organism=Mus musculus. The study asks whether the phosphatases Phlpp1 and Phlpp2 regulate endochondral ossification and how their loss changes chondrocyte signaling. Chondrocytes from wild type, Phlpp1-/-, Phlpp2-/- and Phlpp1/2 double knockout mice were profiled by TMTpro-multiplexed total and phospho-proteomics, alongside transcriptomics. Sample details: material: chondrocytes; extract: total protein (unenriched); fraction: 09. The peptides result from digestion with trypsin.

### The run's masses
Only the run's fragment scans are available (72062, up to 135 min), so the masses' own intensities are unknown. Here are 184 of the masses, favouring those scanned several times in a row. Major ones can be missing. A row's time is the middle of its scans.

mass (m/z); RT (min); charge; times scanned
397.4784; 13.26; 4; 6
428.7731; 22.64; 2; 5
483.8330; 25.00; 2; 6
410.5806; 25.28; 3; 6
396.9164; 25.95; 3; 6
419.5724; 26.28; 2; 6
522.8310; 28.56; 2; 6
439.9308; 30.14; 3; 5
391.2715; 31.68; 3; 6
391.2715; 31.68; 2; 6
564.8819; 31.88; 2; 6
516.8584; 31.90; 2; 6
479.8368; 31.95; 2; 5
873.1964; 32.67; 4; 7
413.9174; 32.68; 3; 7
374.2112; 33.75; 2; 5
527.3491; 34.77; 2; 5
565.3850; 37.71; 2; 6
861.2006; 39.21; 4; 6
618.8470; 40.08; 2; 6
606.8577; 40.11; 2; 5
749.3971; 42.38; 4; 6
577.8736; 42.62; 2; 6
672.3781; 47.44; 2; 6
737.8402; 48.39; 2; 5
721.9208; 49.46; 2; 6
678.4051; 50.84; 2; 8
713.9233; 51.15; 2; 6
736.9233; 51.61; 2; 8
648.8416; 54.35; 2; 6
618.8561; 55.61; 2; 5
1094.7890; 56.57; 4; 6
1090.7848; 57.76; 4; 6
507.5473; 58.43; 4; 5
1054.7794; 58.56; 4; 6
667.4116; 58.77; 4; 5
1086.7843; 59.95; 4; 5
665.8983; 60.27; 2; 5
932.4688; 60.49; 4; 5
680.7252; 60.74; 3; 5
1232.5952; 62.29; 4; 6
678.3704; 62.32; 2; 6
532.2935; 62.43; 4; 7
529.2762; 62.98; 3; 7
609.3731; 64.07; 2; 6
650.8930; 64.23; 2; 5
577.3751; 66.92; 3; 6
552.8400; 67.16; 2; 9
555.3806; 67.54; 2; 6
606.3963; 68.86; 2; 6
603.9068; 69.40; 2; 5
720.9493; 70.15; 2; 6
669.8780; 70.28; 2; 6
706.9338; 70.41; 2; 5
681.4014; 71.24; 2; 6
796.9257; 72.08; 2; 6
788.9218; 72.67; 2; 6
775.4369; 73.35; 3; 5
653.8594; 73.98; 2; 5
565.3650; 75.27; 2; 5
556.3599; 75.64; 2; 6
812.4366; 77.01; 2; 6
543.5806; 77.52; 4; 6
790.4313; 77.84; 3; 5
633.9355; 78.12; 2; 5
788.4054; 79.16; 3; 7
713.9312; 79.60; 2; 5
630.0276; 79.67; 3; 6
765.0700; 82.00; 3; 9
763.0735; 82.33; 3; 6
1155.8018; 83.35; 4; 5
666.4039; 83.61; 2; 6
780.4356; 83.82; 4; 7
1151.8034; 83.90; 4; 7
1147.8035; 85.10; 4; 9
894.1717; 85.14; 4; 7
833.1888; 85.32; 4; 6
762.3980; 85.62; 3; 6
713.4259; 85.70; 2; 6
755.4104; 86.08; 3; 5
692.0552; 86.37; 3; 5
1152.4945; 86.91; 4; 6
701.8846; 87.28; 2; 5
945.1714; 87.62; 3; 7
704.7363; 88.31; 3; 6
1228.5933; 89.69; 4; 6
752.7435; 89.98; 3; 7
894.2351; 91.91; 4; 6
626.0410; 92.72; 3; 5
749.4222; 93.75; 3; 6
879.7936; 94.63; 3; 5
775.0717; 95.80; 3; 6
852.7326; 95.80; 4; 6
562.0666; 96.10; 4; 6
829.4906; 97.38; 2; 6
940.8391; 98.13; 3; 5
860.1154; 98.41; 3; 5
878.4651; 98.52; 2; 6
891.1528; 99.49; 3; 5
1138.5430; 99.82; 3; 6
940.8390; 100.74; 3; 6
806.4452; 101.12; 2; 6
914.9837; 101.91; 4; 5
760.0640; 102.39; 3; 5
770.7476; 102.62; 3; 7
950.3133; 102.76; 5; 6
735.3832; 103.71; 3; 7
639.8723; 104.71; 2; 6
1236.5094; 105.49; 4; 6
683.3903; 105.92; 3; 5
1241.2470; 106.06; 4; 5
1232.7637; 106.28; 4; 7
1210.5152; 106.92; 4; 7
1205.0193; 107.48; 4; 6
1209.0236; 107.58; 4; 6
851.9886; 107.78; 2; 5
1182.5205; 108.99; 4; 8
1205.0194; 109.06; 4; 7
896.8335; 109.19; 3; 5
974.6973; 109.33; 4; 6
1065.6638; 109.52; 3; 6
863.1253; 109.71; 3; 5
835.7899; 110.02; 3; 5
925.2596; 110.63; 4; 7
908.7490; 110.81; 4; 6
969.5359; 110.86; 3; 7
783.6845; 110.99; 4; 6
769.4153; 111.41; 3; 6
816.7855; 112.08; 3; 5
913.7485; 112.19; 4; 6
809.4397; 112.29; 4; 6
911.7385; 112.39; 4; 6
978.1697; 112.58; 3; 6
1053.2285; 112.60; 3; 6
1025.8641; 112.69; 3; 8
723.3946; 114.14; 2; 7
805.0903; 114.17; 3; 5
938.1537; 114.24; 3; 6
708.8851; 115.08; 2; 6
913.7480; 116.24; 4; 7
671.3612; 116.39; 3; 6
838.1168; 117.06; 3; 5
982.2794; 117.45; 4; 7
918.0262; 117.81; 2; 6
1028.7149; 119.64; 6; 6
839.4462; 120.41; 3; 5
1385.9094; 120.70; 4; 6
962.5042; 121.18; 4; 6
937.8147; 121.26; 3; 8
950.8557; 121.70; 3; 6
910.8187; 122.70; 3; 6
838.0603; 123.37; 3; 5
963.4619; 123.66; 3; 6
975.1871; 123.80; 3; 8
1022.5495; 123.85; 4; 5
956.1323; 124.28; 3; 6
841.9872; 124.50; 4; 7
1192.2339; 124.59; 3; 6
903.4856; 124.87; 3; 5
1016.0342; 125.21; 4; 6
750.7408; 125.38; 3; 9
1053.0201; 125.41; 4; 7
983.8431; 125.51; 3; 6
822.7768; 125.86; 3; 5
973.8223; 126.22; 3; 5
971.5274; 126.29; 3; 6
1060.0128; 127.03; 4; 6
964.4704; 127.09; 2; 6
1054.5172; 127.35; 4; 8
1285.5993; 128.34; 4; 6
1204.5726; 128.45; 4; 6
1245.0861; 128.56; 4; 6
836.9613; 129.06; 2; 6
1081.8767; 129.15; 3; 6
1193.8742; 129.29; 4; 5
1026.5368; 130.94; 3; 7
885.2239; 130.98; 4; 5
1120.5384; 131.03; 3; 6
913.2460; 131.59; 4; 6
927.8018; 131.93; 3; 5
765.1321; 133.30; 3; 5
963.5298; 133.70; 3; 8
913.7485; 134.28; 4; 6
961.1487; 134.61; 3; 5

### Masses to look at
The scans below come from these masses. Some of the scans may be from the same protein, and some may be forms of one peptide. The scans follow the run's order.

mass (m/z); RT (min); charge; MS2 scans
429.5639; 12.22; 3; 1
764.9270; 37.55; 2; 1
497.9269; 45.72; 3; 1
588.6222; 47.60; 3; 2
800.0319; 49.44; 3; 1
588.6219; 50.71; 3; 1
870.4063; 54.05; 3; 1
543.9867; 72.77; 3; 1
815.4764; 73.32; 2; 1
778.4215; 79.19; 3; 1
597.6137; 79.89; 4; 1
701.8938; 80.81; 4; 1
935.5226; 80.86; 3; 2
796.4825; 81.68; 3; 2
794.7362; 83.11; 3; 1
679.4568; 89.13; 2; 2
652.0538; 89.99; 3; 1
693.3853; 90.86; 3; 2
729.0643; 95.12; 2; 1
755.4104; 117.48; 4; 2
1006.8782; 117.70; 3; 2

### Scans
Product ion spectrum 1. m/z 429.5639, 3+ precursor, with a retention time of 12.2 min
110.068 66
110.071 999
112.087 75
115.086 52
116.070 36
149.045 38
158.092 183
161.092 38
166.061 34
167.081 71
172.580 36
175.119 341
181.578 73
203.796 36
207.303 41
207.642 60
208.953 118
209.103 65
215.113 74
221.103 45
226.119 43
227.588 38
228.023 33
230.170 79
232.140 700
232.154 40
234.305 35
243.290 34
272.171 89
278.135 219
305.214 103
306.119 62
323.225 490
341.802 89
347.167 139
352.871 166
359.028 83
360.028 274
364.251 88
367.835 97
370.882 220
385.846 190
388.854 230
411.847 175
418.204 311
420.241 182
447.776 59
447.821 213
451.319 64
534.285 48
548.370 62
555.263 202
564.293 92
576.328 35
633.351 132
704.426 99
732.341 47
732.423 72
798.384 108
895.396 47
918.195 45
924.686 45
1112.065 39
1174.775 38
Explained peaks: 175.12 = y1 | 232.14 = y2 | 347.17 = y3 | 418.20 = y4 | 555.26 = y5 | 278.14 = y5^2+ | 798.38 = y8 | 576.33 = b3 | 633.35 = b4 | 732.42 = b5 | 158.09 = y1-NH3 | 215.11 = y2-NH3 | 704.43 = a5 | 209.10 = internal HA | 110.07 = immonium H | 112.09 = immonium R-NH3 | 305.21 = whole tag
Best match: [TMTpro]-PSSGVHADGR
Match confidence: 0.99

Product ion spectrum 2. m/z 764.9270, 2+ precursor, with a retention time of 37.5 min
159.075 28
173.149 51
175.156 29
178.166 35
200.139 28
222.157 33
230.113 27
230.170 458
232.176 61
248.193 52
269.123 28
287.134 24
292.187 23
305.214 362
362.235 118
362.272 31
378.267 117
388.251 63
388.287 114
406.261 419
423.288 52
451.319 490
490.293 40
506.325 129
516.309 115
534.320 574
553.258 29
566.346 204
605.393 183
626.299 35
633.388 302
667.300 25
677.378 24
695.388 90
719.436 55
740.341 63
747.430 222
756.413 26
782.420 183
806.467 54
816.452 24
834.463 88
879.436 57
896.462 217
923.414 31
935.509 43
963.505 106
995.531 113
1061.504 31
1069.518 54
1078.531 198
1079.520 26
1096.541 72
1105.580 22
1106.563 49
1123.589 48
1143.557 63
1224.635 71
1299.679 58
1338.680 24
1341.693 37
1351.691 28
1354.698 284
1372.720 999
Explained peaks: 451.32 = y1 | 566.35 = y2 | 695.39 = y3 | 782.42 = y4 | 896.46 = y5 | 995.53 = y6 | 1123.59 = y7 | 406.26 = b1 | 534.32 = b2 | 633.39 = b3 | 747.43 = b4 | 834.46 = b5 | 963.51 = b6 | 1078.53 = b7 | 677.38 = y3-H2O | 879.44 = y5-NH3 | 1105.58 = y7-H2O | 1106.56 = y7-NH3 | 516.31 = b2-H2O | 816.45 = b5-H2O | 1061.50 = b7-NH3 | 378.27 = a1 | 506.33 = a2 | 605.39 = a3 | 719.44 = a4 | 806.47 = a5 | 935.51 = a6 | 756.41 = precursor-NH3^2+ | 305.21 = whole tag
Best match: [TMTpro]-TQVNSEDK[TMTpro]
Match confidence: 0.99

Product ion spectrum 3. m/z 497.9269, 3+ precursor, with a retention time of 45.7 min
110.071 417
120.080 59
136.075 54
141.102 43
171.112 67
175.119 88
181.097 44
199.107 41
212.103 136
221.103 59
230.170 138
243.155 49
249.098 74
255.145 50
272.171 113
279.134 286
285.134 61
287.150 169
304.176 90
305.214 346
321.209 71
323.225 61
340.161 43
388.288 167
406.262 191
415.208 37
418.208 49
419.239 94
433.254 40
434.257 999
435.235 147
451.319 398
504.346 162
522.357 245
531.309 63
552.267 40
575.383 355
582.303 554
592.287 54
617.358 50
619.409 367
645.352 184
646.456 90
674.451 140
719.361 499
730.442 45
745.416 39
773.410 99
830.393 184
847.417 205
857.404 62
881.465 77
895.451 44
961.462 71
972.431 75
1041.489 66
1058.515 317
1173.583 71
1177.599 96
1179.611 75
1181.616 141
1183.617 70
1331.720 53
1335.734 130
Explained peaks: 279.13 = y2 | 435.24 = y3 | 582.30 = y4 | 719.36 = y5 | 847.42 = y6 | 961.46 = y7 | 1058.52 = y8 | 434.26 = b1 | 531.31 = b2 | 645.35 = b3 | 773.41 = b4 | 418.21 = y3-NH3 | 830.39 = y6-NH3 | 1041.49 = y8-NH3 | 406.26 = a1 | 617.36 = a3 | 745.42 = a4 | 212.10 = internal PN | 285.13 = internal HF | 304.18 = internal FR | 340.16 = internal PNQ | 110.07 = immonium H | 120.08 = immonium F | 136.08 = immonium Y | 305.21 = whole tag
Best match: [TMTpro]-EPNQHFRPY
Match confidence: 0.99

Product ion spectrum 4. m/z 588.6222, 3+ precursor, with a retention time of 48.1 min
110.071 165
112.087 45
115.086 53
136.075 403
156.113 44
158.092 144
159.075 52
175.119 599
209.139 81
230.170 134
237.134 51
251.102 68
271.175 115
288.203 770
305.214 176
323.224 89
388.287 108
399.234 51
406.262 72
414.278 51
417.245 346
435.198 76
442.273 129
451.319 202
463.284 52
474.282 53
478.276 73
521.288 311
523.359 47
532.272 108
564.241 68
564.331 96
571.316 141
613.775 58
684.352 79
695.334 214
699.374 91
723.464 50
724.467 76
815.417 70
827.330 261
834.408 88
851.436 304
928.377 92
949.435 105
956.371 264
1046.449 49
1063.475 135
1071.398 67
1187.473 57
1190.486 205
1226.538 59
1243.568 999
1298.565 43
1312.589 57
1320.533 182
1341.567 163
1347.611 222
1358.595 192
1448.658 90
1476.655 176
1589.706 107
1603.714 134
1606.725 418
Explained peaks: 175.12 = y1 | 288.20 = y2 | 417.25 = y3 | 532.27 = y4 | 695.33 = y5 | 851.44 = y6 | 1243.57 = y9 | 1358.60 = y10 | 406.26 = b1 | 521.29 = b2 | 684.35 = b3 | 1347.61 = b8 | 1476.66 = b9 | 158.09 = y1-NH3 | 271.18 = y2-NH3 | 399.23 = y3-H2O | 834.41 = y6-NH3 | 949.44 = y7-NH3 | 1063.48 = y8-NH3 | 1226.54 = y9-NH3 | 613.78 = y9-NH3^2+ | 1341.57 = y10-NH3 | 1448.66 = a9 | 435.20 = internal DRY | 564.24 = internal RYDE | 112.09 = immonium R-NH3 | 136.08 = immonium Y | 305.21 = whole tag
Best match: [TMTpro]-TN[Deamidated]YNDRYDEIR
Match confidence: 0.99

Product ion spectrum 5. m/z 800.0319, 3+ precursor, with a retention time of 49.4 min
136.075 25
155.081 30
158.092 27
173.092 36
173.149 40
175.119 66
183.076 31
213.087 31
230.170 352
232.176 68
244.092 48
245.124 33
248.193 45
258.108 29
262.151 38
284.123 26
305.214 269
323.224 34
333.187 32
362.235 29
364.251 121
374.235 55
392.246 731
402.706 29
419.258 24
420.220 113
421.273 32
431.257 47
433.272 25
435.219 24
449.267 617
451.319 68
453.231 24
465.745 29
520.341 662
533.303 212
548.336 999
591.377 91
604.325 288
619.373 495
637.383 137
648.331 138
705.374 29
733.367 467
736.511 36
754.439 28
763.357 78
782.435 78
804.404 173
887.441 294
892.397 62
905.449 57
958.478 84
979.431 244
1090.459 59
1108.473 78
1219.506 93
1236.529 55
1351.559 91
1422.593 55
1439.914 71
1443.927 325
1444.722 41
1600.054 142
Explained peaks: 175.12 = y1 | 262.15 = y2 | 333.19 = y3 | 420.22 = y4 | 533.30 = y5 | 648.33 = y6 | 763.36 = y7 | 892.40 = y8 | 979.43 = y9 | 1108.47 = y10 | 1236.53 = y11 | 1351.56 = y12 | 1422.59 = y13 | 392.25 = b1 | 604.33 = b3 | 733.37 = b4 | 804.40 = b5 | 905.45 = b6 | 158.09 = y1-NH3 | 245.12 = y2-NH3 | 1090.46 = y10-H2O | 1219.51 = y11-NH3 | 887.44 = b6-H2O | 958.48 = b7-H2O | 364.25 = a1 | 705.37 = a4 | 155.08 = internal AT-H2O | 173.09 = internal AT | 213.09 = internal PD | 244.09 = internal DQ | 258.11 = internal QE | 305.21 = whole tag
Best match: [TMTpro]-SPDEATAADQESEDDLSASR
Match confidence: 0.99

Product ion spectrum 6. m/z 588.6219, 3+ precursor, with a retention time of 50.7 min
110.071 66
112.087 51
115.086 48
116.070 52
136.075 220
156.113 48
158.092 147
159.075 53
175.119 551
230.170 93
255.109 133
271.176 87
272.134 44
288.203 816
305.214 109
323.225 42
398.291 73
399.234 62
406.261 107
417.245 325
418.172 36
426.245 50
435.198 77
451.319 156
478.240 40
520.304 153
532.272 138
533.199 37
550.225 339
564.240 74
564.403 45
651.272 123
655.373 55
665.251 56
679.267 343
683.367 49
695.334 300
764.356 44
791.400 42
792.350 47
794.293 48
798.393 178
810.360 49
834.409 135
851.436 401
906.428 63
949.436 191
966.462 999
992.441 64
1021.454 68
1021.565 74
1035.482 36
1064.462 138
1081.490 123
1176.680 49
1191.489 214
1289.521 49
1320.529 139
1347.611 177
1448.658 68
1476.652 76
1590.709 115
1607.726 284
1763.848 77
Same precursor as scan 4, but 3 min later. A modification may sit on another residue here, which would move the fragments between the two sites. Shared peaks include scan 4's b8, b9, y1, y2, y3, y4, y5 and y6.
Explained peaks: 175.12 = y1 | 288.20 = y2 | 417.25 = y3 | 532.27 = y4 | 695.33 = y5 | 851.44 = y6 | 966.46 = y7 | 1081.49 = y8 | 406.26 = b1 | 520.30 = b2 | 683.37 = b3 | 798.39 = b4 | 1347.61 = b8 | 1476.65 = b9 | 158.09 = y1-NH3 | 271.18 = y2-NH3 | 399.23 = y3-H2O | 834.41 = y6-NH3 | 949.44 = y7-NH3 | 1064.46 = y8-NH3 | 655.37 = a3 | 1448.66 = a9 | 1763.85 = precursor | 272.13 = internal DR | 435.20 = internal DRY | 550.23 = internal YN[Deamidated]DR | 564.24 = internal RYDE | 112.09 = immonium R-NH3 | 136.08 = immonium Y | 305.21 = whole tag
Best match: [TMTpro]-TNYN[Deamidated]DRYDEIR
Match confidence: 0.99

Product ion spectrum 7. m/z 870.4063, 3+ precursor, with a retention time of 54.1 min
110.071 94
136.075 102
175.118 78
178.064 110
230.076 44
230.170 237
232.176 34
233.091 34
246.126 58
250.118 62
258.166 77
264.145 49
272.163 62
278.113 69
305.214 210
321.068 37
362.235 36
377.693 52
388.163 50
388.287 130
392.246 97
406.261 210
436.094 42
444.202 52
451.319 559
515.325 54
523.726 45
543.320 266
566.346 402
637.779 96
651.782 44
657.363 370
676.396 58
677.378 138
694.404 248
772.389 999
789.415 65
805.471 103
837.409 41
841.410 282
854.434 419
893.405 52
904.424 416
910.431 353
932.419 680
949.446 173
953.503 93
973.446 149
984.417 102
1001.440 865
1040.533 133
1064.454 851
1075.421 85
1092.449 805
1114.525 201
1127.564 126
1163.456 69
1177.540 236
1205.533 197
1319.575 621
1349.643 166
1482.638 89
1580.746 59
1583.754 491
Explained peaks: 451.32 = y1 | 566.35 = y2 | 694.40 = y3 | 854.43 = y4 | 953.50 = y5 | 1040.53 = y6 | 1127.56 = y7 | 406.26 = b1 | 543.32 = b2 | 272.16 = b2^2+ | 657.36 = b3 | 772.39 = b4 | 932.42 = b5 | 1092.45 = b6 | 1205.53 = b7 | 1319.58 = b8 | 1482.64 = b9 | 676.40 = y3-H2O | 677.38 = y3-NH3 | 837.41 = y4-NH3 | 377.69 = b4-H2O^2+ | 1075.42 = b6-NH3 | 651.78 = b8-NH3^2+ | 515.33 = a2 | 904.42 = a5 | 1064.45 = a6 | 1177.54 = a7 | 230.08 = internal ND | 250.12 = internal NY-CO | 278.11 = internal NY | 321.07 = internal C[Carbamidomethyl]C[Carbamidomethyl] | 388.16 = internal C[Carbamidomethyl]IN | 436.09 = internal DC[Carbamidomethyl]C[Carbamidomethyl] | 110.07 = immonium H | 136.08 = immonium Y | 305.21 = whole tag
Best match: [TMTpro]-THNDC[Carbamidomethyl]C[Carbamidomethyl]INYSSVC[Carbamidomethyl]QDK[TMTpro]
Match confidence: 0.99

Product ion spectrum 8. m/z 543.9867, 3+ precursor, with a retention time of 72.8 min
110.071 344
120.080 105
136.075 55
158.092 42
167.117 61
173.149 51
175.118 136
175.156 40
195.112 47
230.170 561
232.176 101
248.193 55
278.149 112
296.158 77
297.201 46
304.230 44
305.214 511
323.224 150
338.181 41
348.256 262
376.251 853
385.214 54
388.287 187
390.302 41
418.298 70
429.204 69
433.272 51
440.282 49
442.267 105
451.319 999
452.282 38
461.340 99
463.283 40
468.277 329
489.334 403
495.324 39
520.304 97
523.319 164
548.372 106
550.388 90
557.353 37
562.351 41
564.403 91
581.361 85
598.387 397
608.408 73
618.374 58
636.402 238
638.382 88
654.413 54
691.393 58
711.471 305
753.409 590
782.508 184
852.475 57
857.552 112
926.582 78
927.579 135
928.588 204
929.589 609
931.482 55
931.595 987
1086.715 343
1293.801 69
Explained peaks: 451.32 = y1 | 550.39 = y2 | 468.28 = b1 | 581.36 = b2 | 638.38 = b3 | 753.41 = b4 | 852.48 = b5 | 440.28 = a1 | 136.08 = immonium Y | 305.21 = whole tag
Best match: [TMTpro]-YLGDVNNVK[TMTpro]
Match confidence: 0.99

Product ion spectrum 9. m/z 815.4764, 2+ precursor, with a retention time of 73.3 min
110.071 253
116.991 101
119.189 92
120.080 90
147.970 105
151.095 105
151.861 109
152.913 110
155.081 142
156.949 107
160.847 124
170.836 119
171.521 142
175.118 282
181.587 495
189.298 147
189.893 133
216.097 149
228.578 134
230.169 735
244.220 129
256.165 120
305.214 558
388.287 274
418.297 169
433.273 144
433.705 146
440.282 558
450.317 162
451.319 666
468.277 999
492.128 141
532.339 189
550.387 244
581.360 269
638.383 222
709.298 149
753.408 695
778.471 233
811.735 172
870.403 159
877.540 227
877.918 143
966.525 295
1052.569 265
The same neutral mass as scan 8, in a different charge state. The peaks in common include that scan's b1, b2, b3, b4, y1 and y2.
Explained peaks: 451.32 = y1 | 550.39 = y2 | 778.47 = y4 | 877.54 = y5 | 468.28 = b1 | 581.36 = b2 | 638.38 = b3 | 753.41 = b4 | 966.53 = b6 | 440.28 = a1 | 305.21 = whole tag
Best match: [TMTpro]-YLGDVNNVK[TMTpro]
Match confidence: 0.99

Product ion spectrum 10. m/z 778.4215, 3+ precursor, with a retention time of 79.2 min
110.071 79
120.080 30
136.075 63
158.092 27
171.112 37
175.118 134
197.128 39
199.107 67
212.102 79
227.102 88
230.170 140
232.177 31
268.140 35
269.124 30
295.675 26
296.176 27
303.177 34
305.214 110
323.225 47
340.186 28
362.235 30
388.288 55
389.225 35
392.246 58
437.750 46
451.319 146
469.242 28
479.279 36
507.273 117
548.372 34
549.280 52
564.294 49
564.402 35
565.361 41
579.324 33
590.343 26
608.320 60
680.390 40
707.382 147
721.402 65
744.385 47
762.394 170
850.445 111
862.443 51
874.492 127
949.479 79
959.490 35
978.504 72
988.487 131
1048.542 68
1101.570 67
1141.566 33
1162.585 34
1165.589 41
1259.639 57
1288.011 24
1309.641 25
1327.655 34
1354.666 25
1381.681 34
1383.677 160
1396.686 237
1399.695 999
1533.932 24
Explained peaks: 451.32 = y1 | 565.36 = y2 | 680.39 = y3 | 389.23 = y4^2+ | 874.49 = y5 | 437.75 = y5^2+ | 392.25 = b1 | 507.27 = b2 | 564.29 = b3 | 762.39 = b5 | 988.49 = b7 | 1101.57 = b8 | 744.39 = b5-H2O | 479.28 = a2 | 340.19 = internal PEL | 305.21 = whole tag
Best match: [TMTpro]-SN[Deamidated]GPTPELLASSPPDNK[TMTpro]
Match confidence: 0.99

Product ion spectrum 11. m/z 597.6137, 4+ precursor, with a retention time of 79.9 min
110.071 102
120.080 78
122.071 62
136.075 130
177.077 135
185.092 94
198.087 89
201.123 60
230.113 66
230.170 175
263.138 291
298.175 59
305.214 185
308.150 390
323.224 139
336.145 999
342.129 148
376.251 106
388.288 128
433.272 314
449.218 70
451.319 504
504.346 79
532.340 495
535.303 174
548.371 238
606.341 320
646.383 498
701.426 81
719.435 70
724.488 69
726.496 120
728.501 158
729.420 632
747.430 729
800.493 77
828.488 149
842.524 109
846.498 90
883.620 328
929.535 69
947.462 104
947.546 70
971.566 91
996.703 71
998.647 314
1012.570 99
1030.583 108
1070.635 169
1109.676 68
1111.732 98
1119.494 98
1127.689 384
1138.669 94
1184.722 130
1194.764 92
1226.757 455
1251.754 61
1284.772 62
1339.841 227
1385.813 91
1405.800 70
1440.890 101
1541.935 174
Explained peaks: 451.32 = y1 | 883.62 = y2 | 998.65 = y3 | 1127.69 = y4 | 1226.76 = y5 | 1339.84 = y6 | 1440.89 = y7 | 1541.94 = y8 | 376.25 = b1 | 433.27 = b2 | 532.34 = b3 | 646.38 = b4 | 747.43 = b5 | 846.50 = b6 | 947.55 = b7 | 1109.68 = y4-H2O | 729.42 = b5-H2O | 828.49 = b6-H2O | 929.54 = b7-H2O | 1030.58 = b8-H2O | 504.35 = a3 | 719.44 = a5 | 201.12 = internal TV | 305.21 = whole tag
Best match: [TMTpro]-AGVNTVTTLVEN[Deamidated]K[TMTpro]K[TMTpro]
Match confidence: 0.99

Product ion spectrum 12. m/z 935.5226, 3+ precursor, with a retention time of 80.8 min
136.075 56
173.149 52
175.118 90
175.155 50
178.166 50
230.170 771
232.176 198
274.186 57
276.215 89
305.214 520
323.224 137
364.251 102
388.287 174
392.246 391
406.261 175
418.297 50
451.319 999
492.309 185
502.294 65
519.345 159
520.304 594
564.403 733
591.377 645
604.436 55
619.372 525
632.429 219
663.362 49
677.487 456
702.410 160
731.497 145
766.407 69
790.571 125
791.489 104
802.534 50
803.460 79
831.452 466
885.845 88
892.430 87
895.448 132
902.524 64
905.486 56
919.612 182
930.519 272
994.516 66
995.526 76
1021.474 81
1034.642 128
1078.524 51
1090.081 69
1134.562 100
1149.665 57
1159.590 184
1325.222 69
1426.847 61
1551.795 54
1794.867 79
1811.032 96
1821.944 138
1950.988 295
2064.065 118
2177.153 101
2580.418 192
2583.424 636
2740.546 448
Explained peaks: 451.32 = y1 | 564.40 = y2 | 677.49 = y3 | 790.57 = y4 | 919.61 = y5 | 1034.64 = y6 | 1149.67 = y7 | 791.49 = y8^2+ | 1811.03 = y11 | 392.25 = b1 | 520.30 = b2 | 619.37 = b3 | 766.41 = b4 | 895.45 = b5 | 994.52 = b6 | 502.29 = b2-H2O | 702.41 = b4-CH4SO | 831.45 = b5-CH4SO | 930.52 = b6-CH4SO | 1159.59 = b9-CH4SO | 1821.94 = b12-CH4SO | 1950.99 = b13-CH4SO | 2064.07 = b14-CH4SO | 2177.15 = b15-CH4SO | 364.25 = a1 | 492.31 = a2 | 591.38 = a3 | 663.36 = internal DK[TMTpro]D | 305.21 = whole tag | 995.53 = b6 13C
Best match: [TMTpro]-SQVM[Oxidation]EVGGDK[TMTpro]DDEIILK[TMTpro]
Match confidence: 0.99

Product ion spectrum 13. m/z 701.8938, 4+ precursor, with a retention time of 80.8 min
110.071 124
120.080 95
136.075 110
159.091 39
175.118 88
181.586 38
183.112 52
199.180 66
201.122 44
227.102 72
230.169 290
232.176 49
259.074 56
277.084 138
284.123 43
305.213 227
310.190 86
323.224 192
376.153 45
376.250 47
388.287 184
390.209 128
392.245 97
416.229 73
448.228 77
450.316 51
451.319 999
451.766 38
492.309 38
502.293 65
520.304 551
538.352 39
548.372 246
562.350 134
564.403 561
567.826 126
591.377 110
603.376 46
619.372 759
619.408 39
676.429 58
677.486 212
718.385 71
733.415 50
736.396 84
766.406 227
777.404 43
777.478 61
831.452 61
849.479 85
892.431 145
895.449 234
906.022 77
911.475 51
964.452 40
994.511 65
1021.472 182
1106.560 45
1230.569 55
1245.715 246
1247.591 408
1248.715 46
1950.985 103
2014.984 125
The same neutral mass as scan 12, at another charge and at about the same time. Shared peaks include that scan's b2, b3, b4, b5, b6, y1, y2 and y3.
Explained peaks: 451.32 = y1 | 564.40 = y2 | 677.49 = y3 | 906.02 = y11^2+ | 392.25 = b1 | 520.30 = b2 | 619.37 = b3 | 766.41 = b4 | 895.45 = b5 | 994.51 = b6 | 2014.98 = b13 | 502.29 = b2-H2O | 831.45 = b5-CH4SO | 1950.99 = b13-CH4SO | 492.31 = a2 | 591.38 = a3 | 259.07 = internal M[Oxidation]E-H2O | 277.08 = internal M[Oxidation]E | 376.15 = internal VM[Oxidation]E | 305.21 = whole tag
Best match: [TMTpro]-SQVM[Oxidation]EVGGDK[TMTpro]DDEIILK[TMTpro]
Match confidence: 0.99

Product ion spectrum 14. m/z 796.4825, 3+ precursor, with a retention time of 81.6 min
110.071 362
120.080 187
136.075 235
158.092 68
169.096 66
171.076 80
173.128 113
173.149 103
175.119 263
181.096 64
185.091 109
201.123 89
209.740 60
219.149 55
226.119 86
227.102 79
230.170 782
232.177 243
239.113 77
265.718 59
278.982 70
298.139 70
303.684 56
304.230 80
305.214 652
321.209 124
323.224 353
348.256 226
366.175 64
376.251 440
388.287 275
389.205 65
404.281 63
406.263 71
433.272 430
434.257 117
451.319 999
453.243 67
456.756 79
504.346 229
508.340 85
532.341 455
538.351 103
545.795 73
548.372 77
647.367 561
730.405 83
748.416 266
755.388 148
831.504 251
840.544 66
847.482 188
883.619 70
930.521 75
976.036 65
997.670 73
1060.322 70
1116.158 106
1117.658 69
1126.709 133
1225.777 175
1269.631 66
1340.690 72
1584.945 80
The same neutral mass as scan 11, at another charge, but 2 min later. A modification may sit on another residue here, which would move the fragments between the two sites. The peaks in common include scan 11's b1, b2, b3, y1 and y2.
Explained peaks: 451.32 = y1 | 883.62 = y2 | 997.67 = y3 | 1126.71 = y4 | 1225.78 = y5 | 376.25 = b1 | 433.27 = b2 | 532.34 = b3 | 647.37 = b4 | 748.42 = b5 | 847.48 = b6 | 730.41 = b5-H2O | 930.52 = b7-H2O | 348.26 = a1 | 504.35 = a3 | 305.21 = whole tag
Best match: [TMTpro]-AGVN[Deamidated]TVTTLVENK[TMTpro]K[TMTpro]
Match confidence: 0.99

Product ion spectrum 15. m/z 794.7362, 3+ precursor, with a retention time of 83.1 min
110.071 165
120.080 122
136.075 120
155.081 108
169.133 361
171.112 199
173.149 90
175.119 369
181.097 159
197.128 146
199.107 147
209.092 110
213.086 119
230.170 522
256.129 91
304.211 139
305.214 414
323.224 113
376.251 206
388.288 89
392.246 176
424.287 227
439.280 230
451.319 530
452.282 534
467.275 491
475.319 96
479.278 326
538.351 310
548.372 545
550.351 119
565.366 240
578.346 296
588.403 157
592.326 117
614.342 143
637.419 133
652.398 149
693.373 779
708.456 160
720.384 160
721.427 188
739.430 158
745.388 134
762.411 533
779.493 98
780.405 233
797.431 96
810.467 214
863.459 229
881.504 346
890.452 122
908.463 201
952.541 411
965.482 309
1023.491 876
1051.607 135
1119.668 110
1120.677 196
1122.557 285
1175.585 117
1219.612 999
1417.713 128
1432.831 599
Explained peaks: 175.12 = y1 | 762.41 = y6 | 863.46 = y7 | 1023.49 = y8 | 1122.56 = y9 | 1219.61 = y10 | 1417.71 = y12 | 392.25 = b1 | 479.28 = b2 | 578.35 = b3 | 693.37 = b4 | 780.41 = b5 | 908.46 = b6 | 965.48 = b7 | 745.39 = y6-NH3 | 890.45 = b6-H2O | 550.35 = a3 | 256.13 = internal GPT | 120.08 = immonium F | 305.21 = whole tag
Best match: [TMTpro]-SSVDSQGPTPVC[Carbamidomethyl]TPTFLER
Match confidence: 0.99

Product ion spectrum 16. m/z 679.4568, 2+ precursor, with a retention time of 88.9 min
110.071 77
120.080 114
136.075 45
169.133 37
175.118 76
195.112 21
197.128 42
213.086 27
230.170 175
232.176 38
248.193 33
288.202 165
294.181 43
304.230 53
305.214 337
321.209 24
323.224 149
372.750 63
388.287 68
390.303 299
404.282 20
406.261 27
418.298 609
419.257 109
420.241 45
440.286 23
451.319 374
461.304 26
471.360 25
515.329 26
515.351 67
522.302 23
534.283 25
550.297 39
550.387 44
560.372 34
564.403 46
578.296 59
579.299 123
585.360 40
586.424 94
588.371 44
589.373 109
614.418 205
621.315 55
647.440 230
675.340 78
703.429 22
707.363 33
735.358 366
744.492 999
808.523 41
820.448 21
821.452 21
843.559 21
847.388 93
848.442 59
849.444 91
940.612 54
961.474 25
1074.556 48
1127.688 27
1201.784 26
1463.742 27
Explained peaks: 451.32 = y1 | 550.39 = y2 | 647.44 = y3 | 744.49 = y4 | 372.75 = y4^2+ | 843.56 = y5 | 940.61 = y6 | 418.30 = b1 | 515.35 = b2 | 614.42 = b3 | 808.52 = b5 | 390.30 = a1 | 586.42 = a3 | 169.13 = internal PV-CO | 195.11 = internal PP | 197.13 = internal PV | 294.18 = internal PVP | 305.21 = whole tag
Best match: [TMTpro]-LPVPPVK[TMTpro]
Match confidence: 0.99
Probable co-eluting peptide: [TMTpro]-DNSNIILLGDSQGDLR (3+, m/z 678.70): 175.12 = y1 | 288.20 = y2 | 534.28 = b2 | 621.32 = b3 | 675.34 = y6 | 735.36 = b4 | 847.39 = y8 | 848.44 = b5

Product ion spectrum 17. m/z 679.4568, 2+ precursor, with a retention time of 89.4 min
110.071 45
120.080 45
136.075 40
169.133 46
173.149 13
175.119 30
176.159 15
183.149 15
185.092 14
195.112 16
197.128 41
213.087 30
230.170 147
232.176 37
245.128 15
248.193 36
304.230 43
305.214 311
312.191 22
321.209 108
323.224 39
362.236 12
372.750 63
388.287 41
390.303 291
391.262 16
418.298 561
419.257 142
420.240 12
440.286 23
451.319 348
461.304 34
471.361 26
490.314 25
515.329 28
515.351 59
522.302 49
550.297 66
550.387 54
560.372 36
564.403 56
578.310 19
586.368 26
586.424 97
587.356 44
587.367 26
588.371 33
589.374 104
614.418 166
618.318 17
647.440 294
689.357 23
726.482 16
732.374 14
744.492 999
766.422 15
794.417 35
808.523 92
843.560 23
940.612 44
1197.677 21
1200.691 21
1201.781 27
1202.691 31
The same precursor as scan 16. Shared peaks include scan 16's b5, y1, y2, y3, y4, y4^2+, y5 and y6.
Explained peaks: 451.32 = y1 | 550.39 = y2 | 647.44 = y3 | 744.49 = y4 | 372.75 = y4^2+ | 843.56 = y5 | 940.61 = y6 | 418.30 = b1 | 515.35 = b2 | 614.42 = b3 | 808.52 = b5 | 726.48 = y4-H2O | 390.30 = a1 | 586.42 = a3 | 169.13 = internal PV-CO | 195.11 = internal PP | 197.13 = internal PV | 305.21 = whole tag
Best match: [TMTpro]-LPVPPVK[TMTpro]
Match confidence: 0.99

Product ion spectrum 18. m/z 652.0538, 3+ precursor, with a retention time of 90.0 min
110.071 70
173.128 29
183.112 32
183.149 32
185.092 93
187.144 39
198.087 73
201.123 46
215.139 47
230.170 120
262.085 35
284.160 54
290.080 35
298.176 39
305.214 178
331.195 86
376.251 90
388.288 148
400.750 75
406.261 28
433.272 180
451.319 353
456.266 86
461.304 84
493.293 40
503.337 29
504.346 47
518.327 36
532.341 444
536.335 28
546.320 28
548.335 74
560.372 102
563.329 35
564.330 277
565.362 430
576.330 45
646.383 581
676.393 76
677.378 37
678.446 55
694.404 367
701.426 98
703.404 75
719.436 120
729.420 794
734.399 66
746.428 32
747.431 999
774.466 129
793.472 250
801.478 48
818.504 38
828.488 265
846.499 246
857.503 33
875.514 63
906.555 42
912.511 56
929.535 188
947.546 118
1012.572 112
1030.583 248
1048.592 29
Relative to scan 14, this peptide measures about 433.29 Da lighter. The peaks in common include scan 14's b1, b2, b3 and y1.
Explained peaks: 451.32 = y1 | 565.36 = y2 | 694.40 = y3 | 793.47 = y4 | 906.56 = y5 | 376.25 = b1 | 433.27 = b2 | 532.34 = b3 | 646.38 = b4 | 747.43 = b5 | 846.50 = b6 | 947.55 = b7 | 1048.59 = b8 | 548.34 = y2-NH3 | 676.39 = y3-H2O | 677.38 = y3-NH3 | 546.32 = y7-NH3^2+ | 729.42 = b5-H2O | 828.49 = b6-H2O | 929.54 = b7-H2O | 1030.58 = b8-H2O | 504.35 = a3 | 719.44 = a5 | 818.50 = a6 | 173.13 = internal TV-CO | 183.11 = internal TV-H2O | 187.14 = internal TL-CO | 201.12 = internal TV | 215.14 = internal TL | 305.21 = whole tag
Best match: [TMTpro]-AGVNTVTTLVENK[TMTpro]
Match confidence: 0.99

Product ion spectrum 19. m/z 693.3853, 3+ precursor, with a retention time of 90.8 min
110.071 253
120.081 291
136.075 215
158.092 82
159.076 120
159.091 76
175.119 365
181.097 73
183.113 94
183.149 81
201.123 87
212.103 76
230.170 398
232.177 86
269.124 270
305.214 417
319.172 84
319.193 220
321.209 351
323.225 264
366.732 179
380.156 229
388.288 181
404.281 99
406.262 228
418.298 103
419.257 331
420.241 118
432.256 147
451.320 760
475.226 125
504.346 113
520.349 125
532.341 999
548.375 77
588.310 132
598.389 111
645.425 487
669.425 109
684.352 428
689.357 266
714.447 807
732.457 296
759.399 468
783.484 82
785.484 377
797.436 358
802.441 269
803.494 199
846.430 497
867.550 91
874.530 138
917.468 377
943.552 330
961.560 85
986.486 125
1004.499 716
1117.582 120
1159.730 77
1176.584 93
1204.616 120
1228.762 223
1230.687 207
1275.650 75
Explained peaks: 175.12 = y1 | 319.17 = y3 | 432.26 = y4 | 759.40 = y7 | 846.43 = y8 | 917.47 = y9 | 1004.50 = y10 | 1117.58 = y11 | 1204.62 = y12 | 1275.65 = y13 | 419.26 = b1 | 532.34 = b2 | 645.43 = b3 | 732.46 = b4 | 803.49 = b5 | 874.53 = b6 | 961.56 = b7 | 158.09 = y1-NH3 | 986.49 = y10-H2O | 714.45 = b4-H2O | 785.48 = b5-H2O | 943.55 = b7-H2O | 504.35 = a2 | 159.08 = internal SA | 183.11 = internal IS-H2O | 201.12 = internal IS | 305.21 = whole tag
Best match: [TMTpro]-NIISAASLSASPTELGSR
Match confidence: 0.99

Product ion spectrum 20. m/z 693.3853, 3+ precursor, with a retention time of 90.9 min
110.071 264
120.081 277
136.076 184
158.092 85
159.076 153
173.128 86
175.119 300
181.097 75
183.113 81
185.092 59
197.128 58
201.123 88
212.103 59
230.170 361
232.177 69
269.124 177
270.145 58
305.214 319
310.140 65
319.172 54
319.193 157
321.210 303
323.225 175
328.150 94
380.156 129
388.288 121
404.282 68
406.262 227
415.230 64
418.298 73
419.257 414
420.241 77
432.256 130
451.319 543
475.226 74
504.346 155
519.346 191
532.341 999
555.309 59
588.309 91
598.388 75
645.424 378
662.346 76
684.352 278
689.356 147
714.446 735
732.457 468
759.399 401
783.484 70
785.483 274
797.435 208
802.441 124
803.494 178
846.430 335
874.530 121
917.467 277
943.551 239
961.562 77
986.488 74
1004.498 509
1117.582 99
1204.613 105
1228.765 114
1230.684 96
The same precursor as scan 19 and at about the same time. Recurring here: scan 19's y3, y4, y7, y8, y9, y10, y11 and y12.
Explained peaks: 175.12 = y1 | 319.17 = y3 | 432.26 = y4 | 662.35 = y6 | 759.40 = y7 | 846.43 = y8 | 917.47 = y9 | 1004.50 = y10 | 1117.58 = y11 | 1204.61 = y12 | 419.26 = b1 | 532.34 = b2 | 645.42 = b3 | 732.46 = b4 | 803.49 = b5 | 874.53 = b6 | 961.56 = b7 | 158.09 = y1-NH3 | 415.23 = y4-NH3 | 986.49 = y10-H2O | 714.45 = b4-H2O | 785.48 = b5-H2O | 943.55 = b7-H2O | 504.35 = a2 | 159.08 = internal SA | 173.13 = internal IS-CO | 183.11 = internal IS-H2O | 185.09 = internal SP | 201.12 = internal IS | 310.14 = internal PTE-H2O | 328.15 = internal PTE | 305.21 = whole tag
Best match: [TMTpro]-NIISAASLSASPTELGSR
Match confidence: 0.99

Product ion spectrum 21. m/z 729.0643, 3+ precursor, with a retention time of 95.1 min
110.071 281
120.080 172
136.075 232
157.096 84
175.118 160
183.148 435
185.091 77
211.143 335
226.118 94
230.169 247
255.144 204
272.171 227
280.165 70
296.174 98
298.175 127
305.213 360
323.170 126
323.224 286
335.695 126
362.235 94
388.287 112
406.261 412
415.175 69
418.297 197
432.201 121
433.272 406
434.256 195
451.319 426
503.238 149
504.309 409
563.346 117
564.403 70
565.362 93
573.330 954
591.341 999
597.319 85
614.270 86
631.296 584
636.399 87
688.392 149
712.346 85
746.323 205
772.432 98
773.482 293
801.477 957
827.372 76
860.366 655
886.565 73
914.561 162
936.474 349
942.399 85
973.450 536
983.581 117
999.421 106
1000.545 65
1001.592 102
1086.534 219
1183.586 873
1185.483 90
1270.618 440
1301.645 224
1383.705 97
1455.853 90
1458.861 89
Explained peaks: 175.12 = y1 | 272.17 = y2 | 432.20 = y3 | 503.24 = y4 | 631.30 = y5 | 746.32 = y6 | 860.37 = y7 | 973.45 = y8 | 1086.53 = y9 | 1183.59 = y10 | 1270.62 = y11 | 1383.71 = y12 | 433.27 = b1 | 504.31 = b2 | 591.34 = b3 | 688.39 = b4 | 801.48 = b5 | 914.56 = b6 | 1001.59 = b7 | 255.14 = y2-NH3 | 415.18 = y3-NH3 | 614.27 = y5-NH3 | 573.33 = b3-H2O | 983.58 = b7-H2O | 563.35 = a3 | 773.48 = a5 | 886.57 = a6 | 157.10 = internal SP-CO | 183.15 = internal PL-CO | 185.09 = internal SP | 211.14 = internal PL | 280.17 = internal SPL-H2O | 298.18 = internal SPL | 305.21 = whole tag
Best match: [TMTpro]-QASPLISPLLNDQAC[Carbamidomethyl]PR as its M+1 isotope
Match confidence: 0.99

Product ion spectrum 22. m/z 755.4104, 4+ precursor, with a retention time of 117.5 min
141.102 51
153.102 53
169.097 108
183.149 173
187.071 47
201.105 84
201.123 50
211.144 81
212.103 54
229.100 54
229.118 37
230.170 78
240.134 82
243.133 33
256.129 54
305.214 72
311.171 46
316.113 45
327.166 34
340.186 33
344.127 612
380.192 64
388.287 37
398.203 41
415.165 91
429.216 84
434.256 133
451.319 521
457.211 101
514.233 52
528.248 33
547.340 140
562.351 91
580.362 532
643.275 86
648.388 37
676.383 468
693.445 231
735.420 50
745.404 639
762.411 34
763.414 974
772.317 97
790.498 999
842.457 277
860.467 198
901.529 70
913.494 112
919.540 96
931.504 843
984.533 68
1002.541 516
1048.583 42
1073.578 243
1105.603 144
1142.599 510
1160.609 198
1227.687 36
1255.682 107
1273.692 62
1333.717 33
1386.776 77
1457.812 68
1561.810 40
Explained peaks: 451.32 = y1 | 580.36 = y2 | 693.45 = y3 | 790.50 = y4 | 919.54 = y5 | 1048.58 = y6 | 1105.60 = y7 | 1333.72 = y9 | 1561.81 = y11 | 434.26 = b1 | 547.34 = b2 | 676.38 = b3 | 763.41 = b4 | 860.47 = b5 | 931.50 = b6 | 1002.54 = b7 | 1073.58 = b8 | 1160.61 = b9 | 1273.69 = b10 | 1386.78 = b11 | 1457.81 = b12 | 562.35 = y2-H2O | 901.53 = y5-H2O | 745.40 = b4-H2O | 842.46 = b5-H2O | 913.49 = b6-H2O | 984.53 = b7-H2O | 1142.60 = b9-H2O | 1255.68 = b10-H2O | 648.39 = a3 | 735.42 = a4 | 141.10 = internal PA-CO | 169.10 = internal PA | 183.15 = internal PL-CO | 187.07 = internal GE | 201.11 = internal PM-CO | 201.12 = internal SL | 211.14 = internal PL | 229.10 = internal PM | 229.12 = internal DL | 240.13 = internal PAA | 243.13 = internal LE | 256.13 = internal SPA | 311.17 = internal PAAA | 316.11 = internal GEE | 327.17 = internal SPAA | 340.19 = internal EPL | 344.13 = internal PMD | 398.20 = internal PAAAS | 415.17 = internal APMD | 457.21 = internal PMDL | 514.23 = internal PMDLG | 643.28 = internal PMDLGE | 305.21 = whole tag
Best match: [TMTpro]-ELESPAAASLLAPMDLGEEPLEK[TMTpro]
Match confidence: 0.99

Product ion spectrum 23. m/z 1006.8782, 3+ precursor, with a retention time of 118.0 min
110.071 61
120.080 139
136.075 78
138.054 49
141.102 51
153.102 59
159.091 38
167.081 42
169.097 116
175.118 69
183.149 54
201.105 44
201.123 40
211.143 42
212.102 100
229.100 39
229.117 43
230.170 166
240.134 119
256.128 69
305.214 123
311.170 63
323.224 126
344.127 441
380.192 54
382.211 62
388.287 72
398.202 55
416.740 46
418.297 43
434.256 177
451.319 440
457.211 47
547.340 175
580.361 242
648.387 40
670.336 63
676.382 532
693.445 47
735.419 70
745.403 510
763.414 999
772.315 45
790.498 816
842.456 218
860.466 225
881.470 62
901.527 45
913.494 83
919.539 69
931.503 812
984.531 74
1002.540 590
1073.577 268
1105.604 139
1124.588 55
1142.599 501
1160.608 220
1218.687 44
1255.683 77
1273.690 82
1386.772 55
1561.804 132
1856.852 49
The same neutral mass as scan 22, at another charge and at about the same time. The peaks in common include scan 22's b11, y1, y2, y3, y4, y5, y7 and y11.
Explained peaks: 451.32 = y1 | 580.36 = y2 | 693.45 = y3 | 790.50 = y4 | 919.54 = y5 | 1105.60 = y7 | 1218.69 = y8 | 1561.80 = y11 | 434.26 = b1 | 547.34 = b2 | 676.38 = b3 | 763.41 = b4 | 860.47 = b5 | 931.50 = b6 | 1002.54 = b7 | 1073.58 = b8 | 1160.61 = b9 | 1273.69 = b10 | 1386.77 = b11 | 901.53 = y5-H2O | 745.40 = b4-H2O | 842.46 = b5-H2O | 913.49 = b6-H2O | 984.53 = b7-H2O | 1142.60 = b9-H2O | 1255.68 = b10-H2O | 648.39 = a3 | 735.42 = a4 | 141.10 = internal PA-CO | 169.10 = internal PA | 183.15 = internal PL-CO | 201.11 = internal PM-CO | 201.12 = internal SL | 211.14 = internal PL | 229.10 = internal PM | 229.12 = internal DL | 240.13 = internal PAA | 256.13 = internal SPA | 311.17 = internal PAAA | 344.13 = internal PMD | 398.20 = internal PAAAS | 457.21 = internal PMDL | 305.21 = whole tag
Best match: [TMTpro]-ELESPAAASLLAPMDLGEEPLEK[TMTpro]
Match confidence: 0.99

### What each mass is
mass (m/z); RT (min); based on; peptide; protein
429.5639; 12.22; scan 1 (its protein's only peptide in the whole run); [TMTpro]-PSSGVHADGR; Asdurf (rests on one peptide)
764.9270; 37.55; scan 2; [TMTpro]-TQVNSEDK[TMTpro]; Rpl7a
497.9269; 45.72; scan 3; [TMTpro]-EPNQHFRPY; Enpp1
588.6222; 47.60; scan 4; [TMTpro]-TN[Deamidated]YNDRYDEIR; Rpl7a
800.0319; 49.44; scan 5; [TMTpro]-SPDEATAADQESEDDLSASR; Farp1
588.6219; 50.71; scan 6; [TMTpro]-TNYN[Deamidated]DRYDEIR; Rpl7a
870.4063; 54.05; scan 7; [TMTpro]-THNDC[Carbamidomethyl]C[Carbamidomethyl]INYSSVC[Carbamidomethyl]QDK[TMTpro]; Enpp1
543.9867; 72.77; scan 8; [TMTpro]-YLGDVNNVK[TMTpro]; Enpp1
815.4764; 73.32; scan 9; [TMTpro]-YLGDVNNVK[TMTpro]; Enpp1
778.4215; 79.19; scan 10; [TMTpro]-SN[Deamidated]GPTPELLASSPPDNK[TMTpro]; Farp1
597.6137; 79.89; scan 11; [TMTpro]-AGVNTVTTLVEN[Deamidated]K[TMTpro]K[TMTpro]; Rpl7a
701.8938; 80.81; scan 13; [TMTpro]-SQVM[Oxidation]EVGGDK[TMTpro]DDEIILK[TMTpro]; Nifk
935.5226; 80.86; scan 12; [TMTpro]-SQVM[Oxidation]EVGGDK[TMTpro]DDEIILK[TMTpro]; Nifk
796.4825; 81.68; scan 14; [TMTpro]-AGVN[Deamidated]TVTTLVENK[TMTpro]K[TMTpro]; Rpl7a
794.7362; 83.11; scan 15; [TMTpro]-SSVDSQGPTPVC[Carbamidomethyl]TPTFLER; Nifk
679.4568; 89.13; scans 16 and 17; [TMTpro]-LPVPPVK[TMTpro]; Nifk
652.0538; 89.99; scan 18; [TMTpro]-AGVNTVTTLVENK[TMTpro]; Rpl7a
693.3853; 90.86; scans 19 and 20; [TMTpro]-NIISAASLSASPTELGSR; Prrc2b
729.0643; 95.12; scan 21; [TMTpro]-QASPLISPLLNDQAC[Carbamidomethyl]PR as its M+1 isotope; Farp1
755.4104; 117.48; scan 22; [TMTpro]-ELESPAAASLLAPMDLGEEPLEK[TMTpro]; Enpp1
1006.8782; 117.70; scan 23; [TMTpro]-ELESPAAASLLAPMDLGEEPLEK[TMTpro]; Enpp1

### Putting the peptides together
- Scans 2, 4, 6, 11, 14 and 18: 4 peptides of Large ribosomal subunit protein eL8 (Rpl7a, P12970). These scans cover residues 138-151, 205-212 and 224-234 of its 266 residues.
- Scans 3, 7, 8, 9, 22 and 23: 4 peptides of Ectonucleotide pyrophosphatase/phosphodiesterase family member 1 (Enpp1, P06802). These scans cover residues 22-44, 154-169, 422-430 and 464-472 of its 906 residues.
- Scans 5, 10 and 21: 3 peptides of FERM, ARHGEF and pleckstrin domain-containing protein 1 (Farp1, F8VPU2). These scans cover residues 510-526 and 864-900 of its 1048 residues.
- Scans 12, 13, 15, 16 and 17: 3 peptides of MKI67 FHA domain-interacting nucleolar phosphoprotein (Nifk, Q91VE6). These scans cover residues 249-267 and 270-293 of its 317 residues.